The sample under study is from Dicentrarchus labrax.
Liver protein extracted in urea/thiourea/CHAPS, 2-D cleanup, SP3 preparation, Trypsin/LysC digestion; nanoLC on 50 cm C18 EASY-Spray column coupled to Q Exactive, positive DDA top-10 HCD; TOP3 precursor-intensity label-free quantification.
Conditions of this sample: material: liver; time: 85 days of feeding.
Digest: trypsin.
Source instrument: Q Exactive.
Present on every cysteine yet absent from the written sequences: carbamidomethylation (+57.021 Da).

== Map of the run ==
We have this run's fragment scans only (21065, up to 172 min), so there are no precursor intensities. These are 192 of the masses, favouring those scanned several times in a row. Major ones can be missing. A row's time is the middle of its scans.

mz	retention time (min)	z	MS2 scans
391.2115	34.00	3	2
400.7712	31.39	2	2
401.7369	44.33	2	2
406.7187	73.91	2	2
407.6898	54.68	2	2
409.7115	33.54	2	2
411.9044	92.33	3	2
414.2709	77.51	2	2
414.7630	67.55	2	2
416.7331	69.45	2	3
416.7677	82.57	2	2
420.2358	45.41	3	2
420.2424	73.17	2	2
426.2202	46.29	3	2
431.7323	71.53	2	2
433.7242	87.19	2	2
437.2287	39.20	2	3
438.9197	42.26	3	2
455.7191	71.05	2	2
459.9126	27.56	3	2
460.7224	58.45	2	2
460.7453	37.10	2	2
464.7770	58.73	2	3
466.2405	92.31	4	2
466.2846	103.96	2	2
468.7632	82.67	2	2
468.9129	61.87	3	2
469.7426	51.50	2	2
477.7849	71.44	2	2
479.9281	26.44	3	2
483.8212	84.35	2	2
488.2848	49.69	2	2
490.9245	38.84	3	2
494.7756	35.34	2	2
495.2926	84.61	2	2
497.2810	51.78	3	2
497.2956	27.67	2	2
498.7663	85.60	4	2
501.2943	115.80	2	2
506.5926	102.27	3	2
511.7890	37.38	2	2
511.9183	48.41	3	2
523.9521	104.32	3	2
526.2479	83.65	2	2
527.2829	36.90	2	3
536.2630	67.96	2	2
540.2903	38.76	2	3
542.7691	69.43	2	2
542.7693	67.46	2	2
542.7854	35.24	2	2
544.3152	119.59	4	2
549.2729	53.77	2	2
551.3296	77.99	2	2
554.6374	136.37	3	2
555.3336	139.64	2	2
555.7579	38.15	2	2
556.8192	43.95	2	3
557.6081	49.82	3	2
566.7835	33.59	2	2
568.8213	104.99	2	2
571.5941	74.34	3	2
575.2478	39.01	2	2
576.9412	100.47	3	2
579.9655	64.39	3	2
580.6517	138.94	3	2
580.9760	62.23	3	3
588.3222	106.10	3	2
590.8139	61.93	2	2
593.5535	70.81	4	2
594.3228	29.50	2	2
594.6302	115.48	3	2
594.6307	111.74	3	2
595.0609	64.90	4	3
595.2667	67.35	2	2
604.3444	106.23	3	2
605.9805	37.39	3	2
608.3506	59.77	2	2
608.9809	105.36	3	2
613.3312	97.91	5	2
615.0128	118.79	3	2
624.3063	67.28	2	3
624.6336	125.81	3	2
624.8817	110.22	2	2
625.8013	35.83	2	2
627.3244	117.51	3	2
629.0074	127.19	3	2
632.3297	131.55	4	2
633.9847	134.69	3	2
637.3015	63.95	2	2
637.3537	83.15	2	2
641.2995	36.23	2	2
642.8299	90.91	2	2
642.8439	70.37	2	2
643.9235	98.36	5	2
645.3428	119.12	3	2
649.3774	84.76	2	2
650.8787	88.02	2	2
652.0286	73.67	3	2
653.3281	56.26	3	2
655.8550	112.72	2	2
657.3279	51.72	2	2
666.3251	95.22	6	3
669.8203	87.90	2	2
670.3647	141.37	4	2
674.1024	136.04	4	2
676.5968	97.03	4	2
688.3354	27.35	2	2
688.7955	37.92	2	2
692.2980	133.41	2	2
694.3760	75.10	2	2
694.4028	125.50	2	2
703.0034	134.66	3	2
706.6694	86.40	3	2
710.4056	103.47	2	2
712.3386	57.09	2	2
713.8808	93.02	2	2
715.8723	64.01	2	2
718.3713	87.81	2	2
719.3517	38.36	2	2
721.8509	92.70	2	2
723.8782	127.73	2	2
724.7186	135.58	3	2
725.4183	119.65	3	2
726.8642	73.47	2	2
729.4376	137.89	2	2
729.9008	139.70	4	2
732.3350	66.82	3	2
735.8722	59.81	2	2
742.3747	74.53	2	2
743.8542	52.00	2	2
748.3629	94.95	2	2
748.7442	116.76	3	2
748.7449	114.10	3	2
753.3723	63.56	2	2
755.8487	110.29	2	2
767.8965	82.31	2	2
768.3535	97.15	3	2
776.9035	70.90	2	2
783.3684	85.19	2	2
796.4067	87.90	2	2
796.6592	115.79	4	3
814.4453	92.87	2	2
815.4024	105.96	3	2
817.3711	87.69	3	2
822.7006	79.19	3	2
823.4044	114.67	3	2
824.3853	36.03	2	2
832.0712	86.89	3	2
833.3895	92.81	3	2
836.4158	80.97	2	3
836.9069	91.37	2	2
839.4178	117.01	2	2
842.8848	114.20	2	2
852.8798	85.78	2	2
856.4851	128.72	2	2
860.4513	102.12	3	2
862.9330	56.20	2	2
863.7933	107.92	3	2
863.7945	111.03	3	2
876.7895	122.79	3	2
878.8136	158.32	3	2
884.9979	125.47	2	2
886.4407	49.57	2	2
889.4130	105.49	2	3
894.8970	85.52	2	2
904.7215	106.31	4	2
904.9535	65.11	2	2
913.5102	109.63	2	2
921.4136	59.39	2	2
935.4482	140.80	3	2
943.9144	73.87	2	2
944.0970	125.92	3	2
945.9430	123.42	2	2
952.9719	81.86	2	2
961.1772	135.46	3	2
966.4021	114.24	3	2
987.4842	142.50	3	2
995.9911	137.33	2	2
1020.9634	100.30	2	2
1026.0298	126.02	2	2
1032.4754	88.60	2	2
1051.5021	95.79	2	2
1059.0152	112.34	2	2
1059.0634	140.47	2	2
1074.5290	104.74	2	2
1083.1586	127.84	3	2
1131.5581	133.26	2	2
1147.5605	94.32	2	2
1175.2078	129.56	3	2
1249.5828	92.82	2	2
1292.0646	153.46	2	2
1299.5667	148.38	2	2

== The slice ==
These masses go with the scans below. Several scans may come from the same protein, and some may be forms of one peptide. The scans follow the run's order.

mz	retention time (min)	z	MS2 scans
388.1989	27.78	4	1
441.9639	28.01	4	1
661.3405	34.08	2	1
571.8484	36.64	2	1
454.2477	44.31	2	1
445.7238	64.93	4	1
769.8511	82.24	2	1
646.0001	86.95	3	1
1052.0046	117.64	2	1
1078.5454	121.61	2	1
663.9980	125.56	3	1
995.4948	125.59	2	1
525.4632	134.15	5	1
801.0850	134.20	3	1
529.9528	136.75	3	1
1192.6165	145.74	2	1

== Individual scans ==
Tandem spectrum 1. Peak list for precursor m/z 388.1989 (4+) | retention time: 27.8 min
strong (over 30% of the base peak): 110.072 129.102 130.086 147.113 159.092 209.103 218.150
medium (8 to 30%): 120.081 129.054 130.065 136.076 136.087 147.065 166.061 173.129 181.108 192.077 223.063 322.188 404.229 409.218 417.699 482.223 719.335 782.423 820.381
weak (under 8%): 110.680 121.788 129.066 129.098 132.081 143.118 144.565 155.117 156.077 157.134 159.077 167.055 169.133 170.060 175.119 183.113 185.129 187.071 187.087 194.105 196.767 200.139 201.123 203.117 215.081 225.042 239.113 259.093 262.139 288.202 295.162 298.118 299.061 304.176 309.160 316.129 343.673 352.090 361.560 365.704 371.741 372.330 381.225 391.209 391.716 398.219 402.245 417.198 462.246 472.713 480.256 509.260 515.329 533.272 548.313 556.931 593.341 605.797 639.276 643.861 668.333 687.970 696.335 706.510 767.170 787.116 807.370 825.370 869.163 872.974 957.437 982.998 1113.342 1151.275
Assignment: LAHSLAHTGEEWAK
Chance of being right: 0.98
Peak assignments:
imm H	110.072
y1-H2O	129.102
imm W	159.092
internal-AH	209.103
y1-NH3	130.086
y1	147.113
y2	218.150
internal-AH-CO	181.108
b3	322.188
y7	820.381
y3	404.229
b4	409.218
y6	719.335
y2-H2O	200.139
a2	157.134
a4	381.225
y2-NH3	201.123
y3-NH3++	194.105
internal-TG	159.077
y8	957.437
b4-H2O	391.209
y11-H2O++	605.797
internal-HT	239.113
y4	533.272
b6	593.341
b10++	509.260
internal-EE	259.093
b3-H2O	304.176
internal-EW-H2O	298.118
b2	185.129
b7++	365.704
internal-GE	187.071
internal-EW	316.129

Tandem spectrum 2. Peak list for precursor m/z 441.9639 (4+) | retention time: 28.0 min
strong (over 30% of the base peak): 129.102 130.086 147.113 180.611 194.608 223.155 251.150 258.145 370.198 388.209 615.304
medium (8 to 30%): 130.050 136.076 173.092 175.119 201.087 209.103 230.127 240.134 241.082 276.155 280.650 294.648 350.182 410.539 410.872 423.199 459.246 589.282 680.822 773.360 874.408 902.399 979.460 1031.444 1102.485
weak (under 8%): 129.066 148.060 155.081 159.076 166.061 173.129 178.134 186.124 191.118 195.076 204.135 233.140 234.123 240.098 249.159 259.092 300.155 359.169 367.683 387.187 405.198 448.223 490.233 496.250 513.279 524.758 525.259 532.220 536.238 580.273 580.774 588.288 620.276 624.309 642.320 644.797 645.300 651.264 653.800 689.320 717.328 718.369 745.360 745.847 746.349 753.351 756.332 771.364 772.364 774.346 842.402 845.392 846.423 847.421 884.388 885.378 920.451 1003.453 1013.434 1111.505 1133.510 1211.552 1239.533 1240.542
Assignment: HLHAEEQLRDMEEK
Chance of being right: 0.99
Peak assignments:
b3-H2O	370.198
y1-H2O	129.102
b2	251.150
y1-NH3	130.086
y1	147.113
a2	223.155
y2-H2O	258.145
b3++	194.608
b3	388.209
b10++	615.304
y2	276.155
b10+++ 13C	410.872
b5++	294.648
b10+++	410.539
internal-AE-CO	173.092
internal-EE-H2O	241.082
y9++	589.282
b4	459.246
internal-AE	201.087
b4++	230.127
b11++	680.822
b7++	423.199
internal-HA	209.103
b6++	359.169
y4	536.238
y10-H2O++ 13C	645.300
y10++	653.800
internal-EE	259.092
b2-H2O	233.140
y11++	689.320
y3-H2O	387.187
y10-H2O++	644.797
y7	920.451
y5	651.264
y8++ 13C	525.259
b6	717.328
y8++	524.758
y3	405.198
y9-H2O++	580.273
b7	845.392
internal-QLRD	513.279
b5	588.288
internal-RDME	532.220

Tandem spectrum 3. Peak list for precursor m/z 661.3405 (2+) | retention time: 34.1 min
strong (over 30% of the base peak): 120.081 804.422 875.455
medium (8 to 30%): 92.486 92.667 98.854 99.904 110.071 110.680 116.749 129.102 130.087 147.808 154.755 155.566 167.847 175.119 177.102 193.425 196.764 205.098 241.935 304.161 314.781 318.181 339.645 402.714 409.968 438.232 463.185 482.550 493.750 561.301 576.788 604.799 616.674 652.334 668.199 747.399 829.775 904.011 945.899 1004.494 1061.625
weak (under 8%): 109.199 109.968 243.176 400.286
Assignment: LGFEAGSVKEER
Chance of being right: 0.99
Peak assignments:
imm F	120.081
y7	804.422
y8	875.455
y11++	604.799
y9	1004.494
y8++	438.232
y6	747.399
y2	304.161
y9-H2O++	493.750
y4	561.301
b3	318.181
y1	175.119
internal-GF-CO	177.102
internal-GF	205.098
y7++	402.714
p-H2O++	652.334

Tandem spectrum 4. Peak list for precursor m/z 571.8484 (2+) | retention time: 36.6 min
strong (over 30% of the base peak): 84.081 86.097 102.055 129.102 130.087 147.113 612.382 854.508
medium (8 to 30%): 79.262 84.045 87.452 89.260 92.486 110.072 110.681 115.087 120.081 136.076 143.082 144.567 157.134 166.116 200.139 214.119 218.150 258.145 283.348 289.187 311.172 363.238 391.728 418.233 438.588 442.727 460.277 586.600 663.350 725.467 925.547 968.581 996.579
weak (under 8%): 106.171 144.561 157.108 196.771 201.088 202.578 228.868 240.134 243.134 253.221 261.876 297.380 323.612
Assignment: RLLTQLEAAK
Chance of being right: 0.99
Peak assignments:
imm L/I	86.097
y1-H2O	129.102
y1	147.113
imm K-NH3	84.081
y1-NH3	130.087
b5	612.382
imm E	102.055
b7	854.508
y3	289.187
y2	218.150
imm E-H2O	84.045
b8	925.547
b9	996.579
b6	725.467
y9-H2O	968.581
internal-AA	143.082
b6++	363.238
y2-H2O	200.139
y4	418.233
internal-AA-CO	115.087
internal-EA	201.088
internal-LE	243.134

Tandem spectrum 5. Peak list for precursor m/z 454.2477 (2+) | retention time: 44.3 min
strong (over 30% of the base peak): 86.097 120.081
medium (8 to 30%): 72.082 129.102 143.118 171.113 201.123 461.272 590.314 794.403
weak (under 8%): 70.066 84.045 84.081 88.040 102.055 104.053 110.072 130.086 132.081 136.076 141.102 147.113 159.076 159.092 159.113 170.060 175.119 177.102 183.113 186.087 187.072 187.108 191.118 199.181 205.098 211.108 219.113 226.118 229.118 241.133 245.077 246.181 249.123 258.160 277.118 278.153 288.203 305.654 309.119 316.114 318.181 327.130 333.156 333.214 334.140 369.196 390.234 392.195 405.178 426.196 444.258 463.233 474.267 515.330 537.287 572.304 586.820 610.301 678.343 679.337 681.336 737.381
Compared with scan 3, this peptide measures about 414.19 Da lighter. Shared peaks include that scan's b3. Moved by the same mass: scan 3's y4 to 147.113 (y1 here), y6 to 333.214 (y3 here), y7 to 390.234 (y4 here), y8 to 461.272 (y5 here), y9 to 590.314 (y6 here).
Assignment: LGFEAGSVK
Chance of being right: 0.99
Peak assignments:
imm L/I	86.097
imm F	120.081
imm V	72.082
y5	461.272
y8	794.403
a2	143.118
b2	171.113
y6	590.314
y1-H2O	129.102
y1	147.113
y4	390.234
y7	737.381
internal-FE-CO	249.123
internal-GF-CO	177.102
internal-FE	277.118
y1-NH3	130.086
imm K-NH3	84.081
imm E	102.055
y3	333.214
y6-H2O	572.304
imm E-H2O	84.045
y2	246.181
internal-GF	205.098
y4-NH3++	187.108
internal-GFE	334.140
y7++	369.196
b3	318.181
internal-GFEA	405.178

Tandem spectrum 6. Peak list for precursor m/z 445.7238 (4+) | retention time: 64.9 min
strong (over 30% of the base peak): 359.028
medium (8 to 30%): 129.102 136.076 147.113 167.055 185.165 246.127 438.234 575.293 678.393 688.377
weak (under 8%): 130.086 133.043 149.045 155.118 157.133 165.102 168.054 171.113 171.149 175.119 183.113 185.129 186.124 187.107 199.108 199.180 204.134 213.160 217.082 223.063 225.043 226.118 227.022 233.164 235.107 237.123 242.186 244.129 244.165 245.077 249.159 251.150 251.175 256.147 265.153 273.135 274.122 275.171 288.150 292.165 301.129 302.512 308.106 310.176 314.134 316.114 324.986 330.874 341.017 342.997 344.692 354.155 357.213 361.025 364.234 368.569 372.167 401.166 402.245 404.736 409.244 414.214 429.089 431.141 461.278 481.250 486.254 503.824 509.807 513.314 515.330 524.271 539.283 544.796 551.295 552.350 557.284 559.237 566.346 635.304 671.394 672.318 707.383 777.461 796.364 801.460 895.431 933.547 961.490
Assignment: LKDEADFCIIHYAGK
Chance of being right: 0.99
Peak assignments:
y1-H2O	129.102
imm Y	136.076
y5	575.293
y1	147.113
y6	688.377
y4	438.234
y1-NH3	130.086
y2	204.134
imm C(cam)	133.043
y3	275.171
b6	672.318
y5++	288.150
y8++	481.250
y7	801.460
b3	357.213
y2-H2O	186.124
y2-NH3	187.107
b4	486.254
y8	961.490
b2	242.186
y6++	344.692
b5-H2O	539.283
Likely also present: LVYILNR (2+, m/z 445.78): y1 175.119, b2 213.160, y3 402.245, y4 515.330, y5 678.393, y6 777.461

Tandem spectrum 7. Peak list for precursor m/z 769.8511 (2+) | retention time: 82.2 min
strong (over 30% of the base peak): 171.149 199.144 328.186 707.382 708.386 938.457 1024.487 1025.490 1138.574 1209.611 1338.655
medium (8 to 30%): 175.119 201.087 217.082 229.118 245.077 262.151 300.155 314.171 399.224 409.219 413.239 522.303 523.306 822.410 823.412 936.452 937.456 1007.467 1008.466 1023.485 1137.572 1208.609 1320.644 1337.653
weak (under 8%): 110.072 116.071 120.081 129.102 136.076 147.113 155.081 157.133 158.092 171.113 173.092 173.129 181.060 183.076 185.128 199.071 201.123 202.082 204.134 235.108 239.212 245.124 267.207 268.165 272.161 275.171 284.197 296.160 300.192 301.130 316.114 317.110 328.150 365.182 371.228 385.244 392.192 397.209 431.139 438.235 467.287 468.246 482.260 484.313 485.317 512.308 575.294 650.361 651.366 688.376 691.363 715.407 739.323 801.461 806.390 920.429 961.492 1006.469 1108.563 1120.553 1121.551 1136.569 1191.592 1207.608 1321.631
Relative to scan 6, the neutral mass is about 241.18 Da lighter. Shared peaks include that scan's y1, y2, y3, y4, y5, y6, y7 and y8. Shifted by that mass: that scan's b4 to 245.077 (b2 here), b6 to 431.139 (b4 here).
Assignment: DEADFCIIHYAGK
Chance of being right: 0.90
Peak assignments:
b2	245.077
a2	217.082
y5	575.294
imm F	120.081
y4	438.235
y8	961.492
y7	801.461
y2	204.134
y6	688.376
y1-H2O	129.102
y9	1108.563
y3	275.171
imm H	110.072
imm Y	136.076
b4	431.139
b3	316.114
y1	147.113

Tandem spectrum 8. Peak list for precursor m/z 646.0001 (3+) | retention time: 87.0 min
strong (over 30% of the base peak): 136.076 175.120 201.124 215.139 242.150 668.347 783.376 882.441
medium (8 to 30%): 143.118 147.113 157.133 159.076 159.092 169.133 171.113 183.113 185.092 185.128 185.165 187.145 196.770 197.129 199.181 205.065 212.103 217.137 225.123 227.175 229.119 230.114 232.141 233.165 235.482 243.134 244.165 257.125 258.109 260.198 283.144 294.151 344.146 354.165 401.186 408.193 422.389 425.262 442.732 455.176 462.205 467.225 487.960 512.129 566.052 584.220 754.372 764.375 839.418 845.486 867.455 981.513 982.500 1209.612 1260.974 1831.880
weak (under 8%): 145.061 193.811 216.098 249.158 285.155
Assignment: LQQELDDLVVDQDHLR
Chance of being right: 0.98
Peak assignments:
y7	882.441
y6	783.376
y1	175.120
y5	668.347
b2	242.150
b2-NH3	225.123
y8	981.513
y3	425.262
internal-LDD	344.146
y10	1209.612

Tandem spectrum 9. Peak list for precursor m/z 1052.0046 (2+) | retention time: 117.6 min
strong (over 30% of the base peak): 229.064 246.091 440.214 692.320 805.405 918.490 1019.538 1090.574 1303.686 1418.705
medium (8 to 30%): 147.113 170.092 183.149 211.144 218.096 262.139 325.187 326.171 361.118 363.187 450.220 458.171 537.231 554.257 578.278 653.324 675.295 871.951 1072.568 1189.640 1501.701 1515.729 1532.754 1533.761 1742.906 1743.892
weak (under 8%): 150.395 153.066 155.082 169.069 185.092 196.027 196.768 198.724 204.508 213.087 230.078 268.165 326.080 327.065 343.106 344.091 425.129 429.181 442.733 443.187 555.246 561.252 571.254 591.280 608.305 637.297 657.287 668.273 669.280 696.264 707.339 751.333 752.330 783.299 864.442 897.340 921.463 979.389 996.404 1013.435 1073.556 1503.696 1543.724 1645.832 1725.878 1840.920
Assignment: NMDPLNDNVATLLNQSTDK
Chance of being right: 0.99
Peak assignments:
y10	1090.574
y6	692.320
y7	805.405
y9	1019.538
b2	246.091
y8	918.490
internal-DPLN	440.214
y12	1303.686
b2-NH3	229.064
y13	1418.705
y4	450.220
y14 13C	1533.761
y14	1532.754
b3	361.118
internal-PL-CO	183.149
internal-PLN	325.187
internal-PLNDNV	653.324
y11	1189.640
y16	1742.906
y16++	871.951
a2	218.096
y5	578.278
b4	458.171
y1	147.113
internal-PL	211.144
y14-NH3	1515.729
internal-DPL	326.171
y3	363.187
y6-NH3	675.295
y2	262.139
y10-H2O	1072.568
internal-PLNDN	554.257
b9	1013.435
b7-NH3	783.299
y10-NH3	1073.556
y5-NH3	561.252
b8-NH3	897.340
b3-H2O	343.106
b3-NH3	344.091
internal-NDNV	443.187
y16-NH3	1725.878
internal-DP-CO	185.092
internal-DP	213.087
y15	1645.832
b5	571.254
b9-NH3	996.404
b6-NH3	668.273
internal-ND	230.078

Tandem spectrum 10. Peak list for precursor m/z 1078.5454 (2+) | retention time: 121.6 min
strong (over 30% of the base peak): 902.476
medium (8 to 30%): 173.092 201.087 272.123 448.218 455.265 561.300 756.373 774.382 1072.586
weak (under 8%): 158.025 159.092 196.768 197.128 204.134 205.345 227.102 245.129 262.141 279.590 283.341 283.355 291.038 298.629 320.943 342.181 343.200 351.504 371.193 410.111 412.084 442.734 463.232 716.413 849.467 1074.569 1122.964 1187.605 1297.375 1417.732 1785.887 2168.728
Assignment: AEAVNGPTTQDGLPPFIWDK
Chance of being right: 0.90
Peak assignments:
y7	902.476
b3	272.123
y3	448.218
b2	201.087
internal-PPFIWD	756.373
y4	561.300
internal-LPPF	455.265
y9	1072.586
a2	173.092
y10	1187.605
y16	1785.887
internal-PPF	342.181
internal-PF	245.129
y2	262.141
a4	343.200
b4	371.193
imm W	159.092

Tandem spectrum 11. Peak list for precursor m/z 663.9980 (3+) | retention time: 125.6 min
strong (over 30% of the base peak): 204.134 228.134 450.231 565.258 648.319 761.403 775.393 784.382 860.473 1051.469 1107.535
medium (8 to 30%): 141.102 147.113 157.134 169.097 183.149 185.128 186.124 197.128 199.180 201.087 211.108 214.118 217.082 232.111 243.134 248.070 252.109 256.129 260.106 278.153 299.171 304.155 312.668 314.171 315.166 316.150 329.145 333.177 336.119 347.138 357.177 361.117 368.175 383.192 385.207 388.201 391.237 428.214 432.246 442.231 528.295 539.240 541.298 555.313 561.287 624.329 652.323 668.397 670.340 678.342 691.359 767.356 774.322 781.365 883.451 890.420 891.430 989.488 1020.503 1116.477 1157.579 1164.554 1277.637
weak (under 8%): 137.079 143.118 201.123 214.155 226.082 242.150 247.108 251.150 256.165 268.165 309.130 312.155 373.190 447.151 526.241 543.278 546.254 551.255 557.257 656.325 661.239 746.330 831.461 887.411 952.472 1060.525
Assignment: VQAELENVSCVLSEVEGK
Chance of being right: 0.99
Peak assignments:
y7	761.403
y6	648.319
b7	784.382
y10	1107.535
y8	860.473
y2	204.134
b2	228.134
y9	1020.503
y3-H2O	315.166
y3	333.177
y4	432.246
b6-H2O	652.323
b7-NH3	767.356
b6	670.340
b8	883.451
internal-QAEL	442.231
internal-AEL	314.171
b5	541.298
y1	147.113
b2-NH3	211.108
y5	561.287
b4	428.214
y2-H2O	186.124
internal-VSC	347.138
b3	299.171
y3-NH3	316.150
internal-LEN	357.177
internal-QAE	329.145
internal-CVL	373.190
y5-H2O	543.278
b9-H2O	952.472

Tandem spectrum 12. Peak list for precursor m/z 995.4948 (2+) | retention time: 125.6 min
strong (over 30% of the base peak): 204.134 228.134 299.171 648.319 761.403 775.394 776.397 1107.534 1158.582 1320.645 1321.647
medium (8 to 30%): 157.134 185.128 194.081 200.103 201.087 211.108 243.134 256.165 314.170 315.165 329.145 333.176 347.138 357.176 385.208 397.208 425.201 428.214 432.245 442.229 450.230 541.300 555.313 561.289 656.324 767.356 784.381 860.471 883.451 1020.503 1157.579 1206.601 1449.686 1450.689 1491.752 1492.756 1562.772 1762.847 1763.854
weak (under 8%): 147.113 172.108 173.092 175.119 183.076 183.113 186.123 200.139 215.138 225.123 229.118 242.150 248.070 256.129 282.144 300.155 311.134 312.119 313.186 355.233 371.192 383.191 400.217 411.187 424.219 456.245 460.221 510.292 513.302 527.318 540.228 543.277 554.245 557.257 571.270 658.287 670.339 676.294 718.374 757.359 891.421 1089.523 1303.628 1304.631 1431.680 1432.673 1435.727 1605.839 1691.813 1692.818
Same neutral mass as scan 11, in a different charge state and at about the same time. Recurring here: that scan's y3, y4, y5, y6, y7, y8, y9 and y10.
Assignment: VQAELENVSCVLSEVEGK
Chance of being right: 0.99
Peak assignments:
b2	228.134
y10	1107.534
y12 13C	1321.647
y6	648.319
y12	1320.645
b3	299.171
y7	761.403
y2	204.134
y13 13C	1450.689
b2-NH3	211.108
y13	1449.686
y4	432.245
y3	333.176
internal-AE	201.087
internal-AEL	314.170
b4	428.214
y11	1206.601
y3-H2O	315.165
internal-EL	243.134
internal-QAEL	442.229
internal-QAE	329.145
y14	1562.772
y9	1020.503
b7-NH3	767.356
y16 13C	1763.854
y8	860.471
y5	561.289
y16	1762.847
internal-QA	200.103
b8	883.451
internal-VSC	347.138
internal-LEN	357.176
b7	784.381
b5	541.300
b6	670.339
y2-H2O	186.123
y13-NH3	1432.673
a4	400.217
a5	513.302
y15 13C	1692.818
internal-SCVL	460.221
y13-H2O	1431.680
internal-LENV	456.245
y12-NH3 13C	1304.631
y5-H2O	543.277
y10-H2O	1089.523
internal-QAE-H2O	311.134
internal-EL-H2O	225.123
y1	147.113
y15	1691.813
internal-EL-CO	215.138
y12-NH3	1303.628
a2	200.139
internal-EV	229.118
b4-NH3	411.187
b3-NH3	282.144
internal-AE-H2O	183.076
internal-QA-CO	172.108
internal-AE-CO	173.092
internal-SC	248.070
Likely also present: AIAELGIYPAVDPLDSTSR (2+, m/z 994.52): y1 175.119, b2 185.128, b3 256.165, b4 385.208, y4 450.230, b6 555.313, y7 775.394, y11 1157.579

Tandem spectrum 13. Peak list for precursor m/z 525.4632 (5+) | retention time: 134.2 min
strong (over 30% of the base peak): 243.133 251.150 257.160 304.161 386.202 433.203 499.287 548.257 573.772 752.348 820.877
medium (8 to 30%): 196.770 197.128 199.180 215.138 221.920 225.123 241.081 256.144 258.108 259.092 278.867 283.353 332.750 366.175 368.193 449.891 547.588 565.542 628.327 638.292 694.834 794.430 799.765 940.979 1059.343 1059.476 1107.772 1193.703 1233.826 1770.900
Assignment: KQELEEILHDLEARVEEEEER
Chance of being right: 0.99
Peak assignments:
y2	304.161
b3	386.202
b4	499.287
y12++	752.348
y13++	820.877
y3	433.203
y9++	573.772
internal-LH	251.150
b2	257.160
internal-EL	243.133
internal-EL-CO	215.138
y11++	694.834
internal-EE-H2O	241.081
internal-LHD	366.175
internal-QE	258.108
b5	628.327
internal-EL-H2O	225.123
internal-EE	259.092
b3-H2O	368.193
y13+++	547.588
y10++	638.292

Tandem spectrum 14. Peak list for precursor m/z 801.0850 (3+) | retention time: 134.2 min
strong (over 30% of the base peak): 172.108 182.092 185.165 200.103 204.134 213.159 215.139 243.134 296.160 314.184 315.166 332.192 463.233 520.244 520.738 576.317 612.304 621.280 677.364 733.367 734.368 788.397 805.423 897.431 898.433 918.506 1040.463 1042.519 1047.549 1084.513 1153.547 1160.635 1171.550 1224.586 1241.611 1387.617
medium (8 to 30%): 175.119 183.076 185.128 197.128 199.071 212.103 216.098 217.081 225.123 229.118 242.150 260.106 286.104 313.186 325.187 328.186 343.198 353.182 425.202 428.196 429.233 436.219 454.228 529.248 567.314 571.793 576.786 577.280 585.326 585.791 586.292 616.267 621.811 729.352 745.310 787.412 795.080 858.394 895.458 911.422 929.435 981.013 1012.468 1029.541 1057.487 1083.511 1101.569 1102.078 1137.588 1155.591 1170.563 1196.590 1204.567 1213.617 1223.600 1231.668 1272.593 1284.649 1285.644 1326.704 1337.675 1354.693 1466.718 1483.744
Assignment: QALESERNELAIELQTLMQGK
Chance of being right: 0.99
Peak assignments:
y4	463.233
b11-NH3	1224.586
y6	677.364
y9	1047.549
b9-NH3	1040.463
y8	918.506
y2	204.134
y7	805.423
b11	1241.611
y5	576.317
y3-NH3	315.166
b11-H2O++	612.304
y3	332.192
internal-LE	243.134
b10-NH3	1153.547
y7-NH3	788.397
a2	172.108
b2	200.103
internal-TL	215.139
y10	1160.635
b9-H2O++	520.244
b2-H2O	182.092
b13-H2O++	733.367
y3-H2O	314.184
b3-NH3	296.160
b9-NH3++	520.738
b10	1170.563
b12-NH3	1337.675
y11	1231.668
y19++ 13C	1102.078
internal-LQT-H2O	325.187
b13-NH3	1466.718
internal-LQ	242.150
b10-H2O++	576.786
b9++	529.248
b3	313.186
b9	1057.487
internal-AL	185.128
b11-H2O	1223.600
y9-H2O	1029.541
b10-NH3++	577.280
internal-ES	217.081
b13	1483.744
y7-H2O	787.412
y19++	1101.569
internal-MQ	260.106
b12	1354.693
b10++ 13C	586.292
b10++	585.791
p-H2O+++	795.080
internal-TL-H2O	197.128
b8-NH3	911.422
internal-LQT	343.198
b4-NH3	425.202
a11	1213.617
b2-NH3	183.076
internal-ES-H2O	199.071
internal-LE-H2O	225.123
a12	1326.704

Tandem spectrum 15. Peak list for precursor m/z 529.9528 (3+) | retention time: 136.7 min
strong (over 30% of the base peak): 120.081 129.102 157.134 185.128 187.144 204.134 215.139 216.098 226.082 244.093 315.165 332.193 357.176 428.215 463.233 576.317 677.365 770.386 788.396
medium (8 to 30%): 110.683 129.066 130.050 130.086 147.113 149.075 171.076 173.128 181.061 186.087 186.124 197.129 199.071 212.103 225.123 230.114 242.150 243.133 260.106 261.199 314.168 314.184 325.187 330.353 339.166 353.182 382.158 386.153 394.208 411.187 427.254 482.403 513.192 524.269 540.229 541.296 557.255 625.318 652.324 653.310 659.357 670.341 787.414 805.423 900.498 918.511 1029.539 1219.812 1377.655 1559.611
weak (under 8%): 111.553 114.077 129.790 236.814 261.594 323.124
Against scan 14, the neutral mass is about 813.40 Da lighter. Shared peaks include that scan's y2, y3, y4, y5, y6, y7 and y8. Shifted by that mass: scan 14's b9 to 244.093 (b2 here), b10 to 357.176 (b3 here), b11 to 428.215 (b4 here), b12 to 541.296 (b5 here), b13 to 670.341 (b6 here).
Assignment: NELAIELQTLMQGK
Chance of being right: 0.99
Peak assignments:
y6	677.365
y4	463.233
b4	428.215
b3	357.176
b2	244.093
y5	576.317
internal-LA-CO	157.134
internal-LA	185.128
y3	332.193
y2	204.134
a2	216.098
internal-TL	215.139
y3-NH3	315.165
y1-H2O	129.102
y7-NH3	788.396
b2-H2O	226.082
internal-TL-CO	187.144
y1	147.113
b6	670.341
internal-EL	243.133
internal-MQ	260.106
b5	541.296
internal-TL-H2O	197.129
b4-NH3	411.187
y7	805.423
y9-H2O	1029.539
b6-NH3	653.310
internal-QT-H2O	212.103
y7-H2O++	394.208
y7-H2O	787.414
internal-ELAI	427.254
y3-H2O	314.184
y1-NH3	130.086
internal-ELA	314.168
internal-LQ	242.150
internal-EL-H2O	225.123
y6-H2O	659.357
y8	918.511
internal-QT	230.114
b3-H2O	339.166
y8-H2O	900.498
y2-H2O	186.124
b6-H2O	652.324
internal-QG	186.087

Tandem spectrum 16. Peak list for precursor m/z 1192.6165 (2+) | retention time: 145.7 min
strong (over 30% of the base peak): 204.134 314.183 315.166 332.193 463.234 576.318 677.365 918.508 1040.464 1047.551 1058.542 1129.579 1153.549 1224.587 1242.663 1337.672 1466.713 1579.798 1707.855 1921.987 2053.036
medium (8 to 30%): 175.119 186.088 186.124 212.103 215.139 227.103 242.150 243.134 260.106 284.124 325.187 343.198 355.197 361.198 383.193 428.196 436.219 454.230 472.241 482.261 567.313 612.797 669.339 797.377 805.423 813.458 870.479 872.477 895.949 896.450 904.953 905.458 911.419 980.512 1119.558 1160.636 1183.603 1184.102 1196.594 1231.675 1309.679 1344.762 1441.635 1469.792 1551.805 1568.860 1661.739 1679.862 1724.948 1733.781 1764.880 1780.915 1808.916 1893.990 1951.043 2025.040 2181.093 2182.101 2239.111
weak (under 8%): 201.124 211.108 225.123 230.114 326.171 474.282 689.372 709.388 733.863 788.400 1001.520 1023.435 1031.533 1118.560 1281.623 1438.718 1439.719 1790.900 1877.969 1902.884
Compared with scan 14, the neutral mass is about 17.01 Da lighter. Recurring here: scan 14's y4, y5, y6, y7, y8, y9, y10 and y11. Moved by the same mass: that scan's b9 to 1040.464, b10 to 1153.549, b11 to 1224.587, b12 to 1337.672, b13 to 1466.713.
Assignment: [Gln->pyro-Glu]-QALESERNELAIELQTLMQGK
Chance of being right: 0.90
Peak assignments:
b12	1337.672
b13	1466.713
y4	463.234
b11	1224.587
y3	332.193
y2	204.134
b10	1153.549
y6	677.365
b14	1579.798
b15	1707.855
b9	1040.464
y3-NH3	315.166
y5	576.318
b18	2053.036
b17	1921.987
y9	1047.551
y3-H2O	314.183
y8	918.508
p-NH3++	1184.102
b19 13C	2182.101
a12	1309.679
b16	1808.916
internal-LQT-H2O	325.187
b11++	612.797
a17	1893.990
y7	805.423
internal-LE	243.134
b16++ 13C	905.458
b19	2181.093
p-H2O++	1183.603
internal-MQ	260.106
b12++	669.339
y11	1231.675
b16-NH3++	896.450
b7	797.377
a18	2025.040
internal-TL	215.139
internal-QT-H2O	212.103
y10	1160.636
b16++	904.953
internal-LQT	343.198
a15	1679.862
b16-H2O++	895.949
b8	911.419
internal-QG	186.088
y12	1344.762
y2-H2O	186.124
y17++	980.512
a14	1551.805
a16	1780.915
b20++	1119.558
a11	1196.594
y15++	872.477
internal-LQ	242.150
internal-ELQT	472.241
y7-NH3	788.400
a13 13C	1439.719
b16-H2O	1790.900
a13	1438.718
internal-QT	230.114
internal-LE-H2O	225.123
b9-NH3	1023.435
b13++	733.863

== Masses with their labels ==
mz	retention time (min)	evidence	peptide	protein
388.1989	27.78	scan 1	LAHSLAHTGEEWAK	plbd1a
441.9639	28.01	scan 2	HLHAEEQLRDMEEK	Myosin-9 (A0A8C4IEF8)
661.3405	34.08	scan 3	LGFEAGSVKEER	Myosin-9 (A0A8C4IEF8)
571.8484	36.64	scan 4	RLLTQLEAAK	DCTN2
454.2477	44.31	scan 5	LGFEAGSVK	Myosin-9 (A0A8C4IEF8)
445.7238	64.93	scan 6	LKDEADFCIIHYAGK	Myosin-9 (A0A8C4IEF8)
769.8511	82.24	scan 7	DEADFCIIHYAGK	Myosin-9 (A0A8C4IEF8)
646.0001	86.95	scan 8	LQQELDDLVVDQDHLR	a variant or close relative of Myosin-9 (A0A8C4IEF8)
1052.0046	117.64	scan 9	NMDPLNDNVATLLNQSTDK	Myosin-9 (A0A8C4IEF8)
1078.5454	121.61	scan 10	AEAVNGPTTQDGLPPFIWDK	plbd1a
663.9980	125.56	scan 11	VQAELENVSCVLSEVEGK	Myosin-9 (A0A8C4IEF8)
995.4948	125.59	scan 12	VQAELENVSCVLSEVEGK	Myosin-9 (A0A8C4IEF8)
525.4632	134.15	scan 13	KQELEEILHDLEARVEEEEER	Myosin-9 (A0A8C4IEF8)
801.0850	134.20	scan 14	QALESERNELAIELQTLMQGK	Myosin-9 (A0A8C4IEF8)
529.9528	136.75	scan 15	NELAIELQTLMQGK	Myosin-9 (A0A8C4IEF8)
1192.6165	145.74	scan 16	[Gln->pyro-Glu]-QALESERNELAIELQTLMQGK	Myosin-9 (A0A8C4IEF8)

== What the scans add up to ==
- Scans 1 and 10: 2 peptides of Phospholipase B-like (plbd1a, A0A8C4EM23). These scans cover residues 315-328 and 492-511 of its 538 residues.
- Scans 2, 3, 5, 6, 7, 8, 9, 11, 12, 13, 14, 15 and 16: 11 peptides of Myosin-9 (LOC127357124, A0A8C4IEF8) or of its close relatives.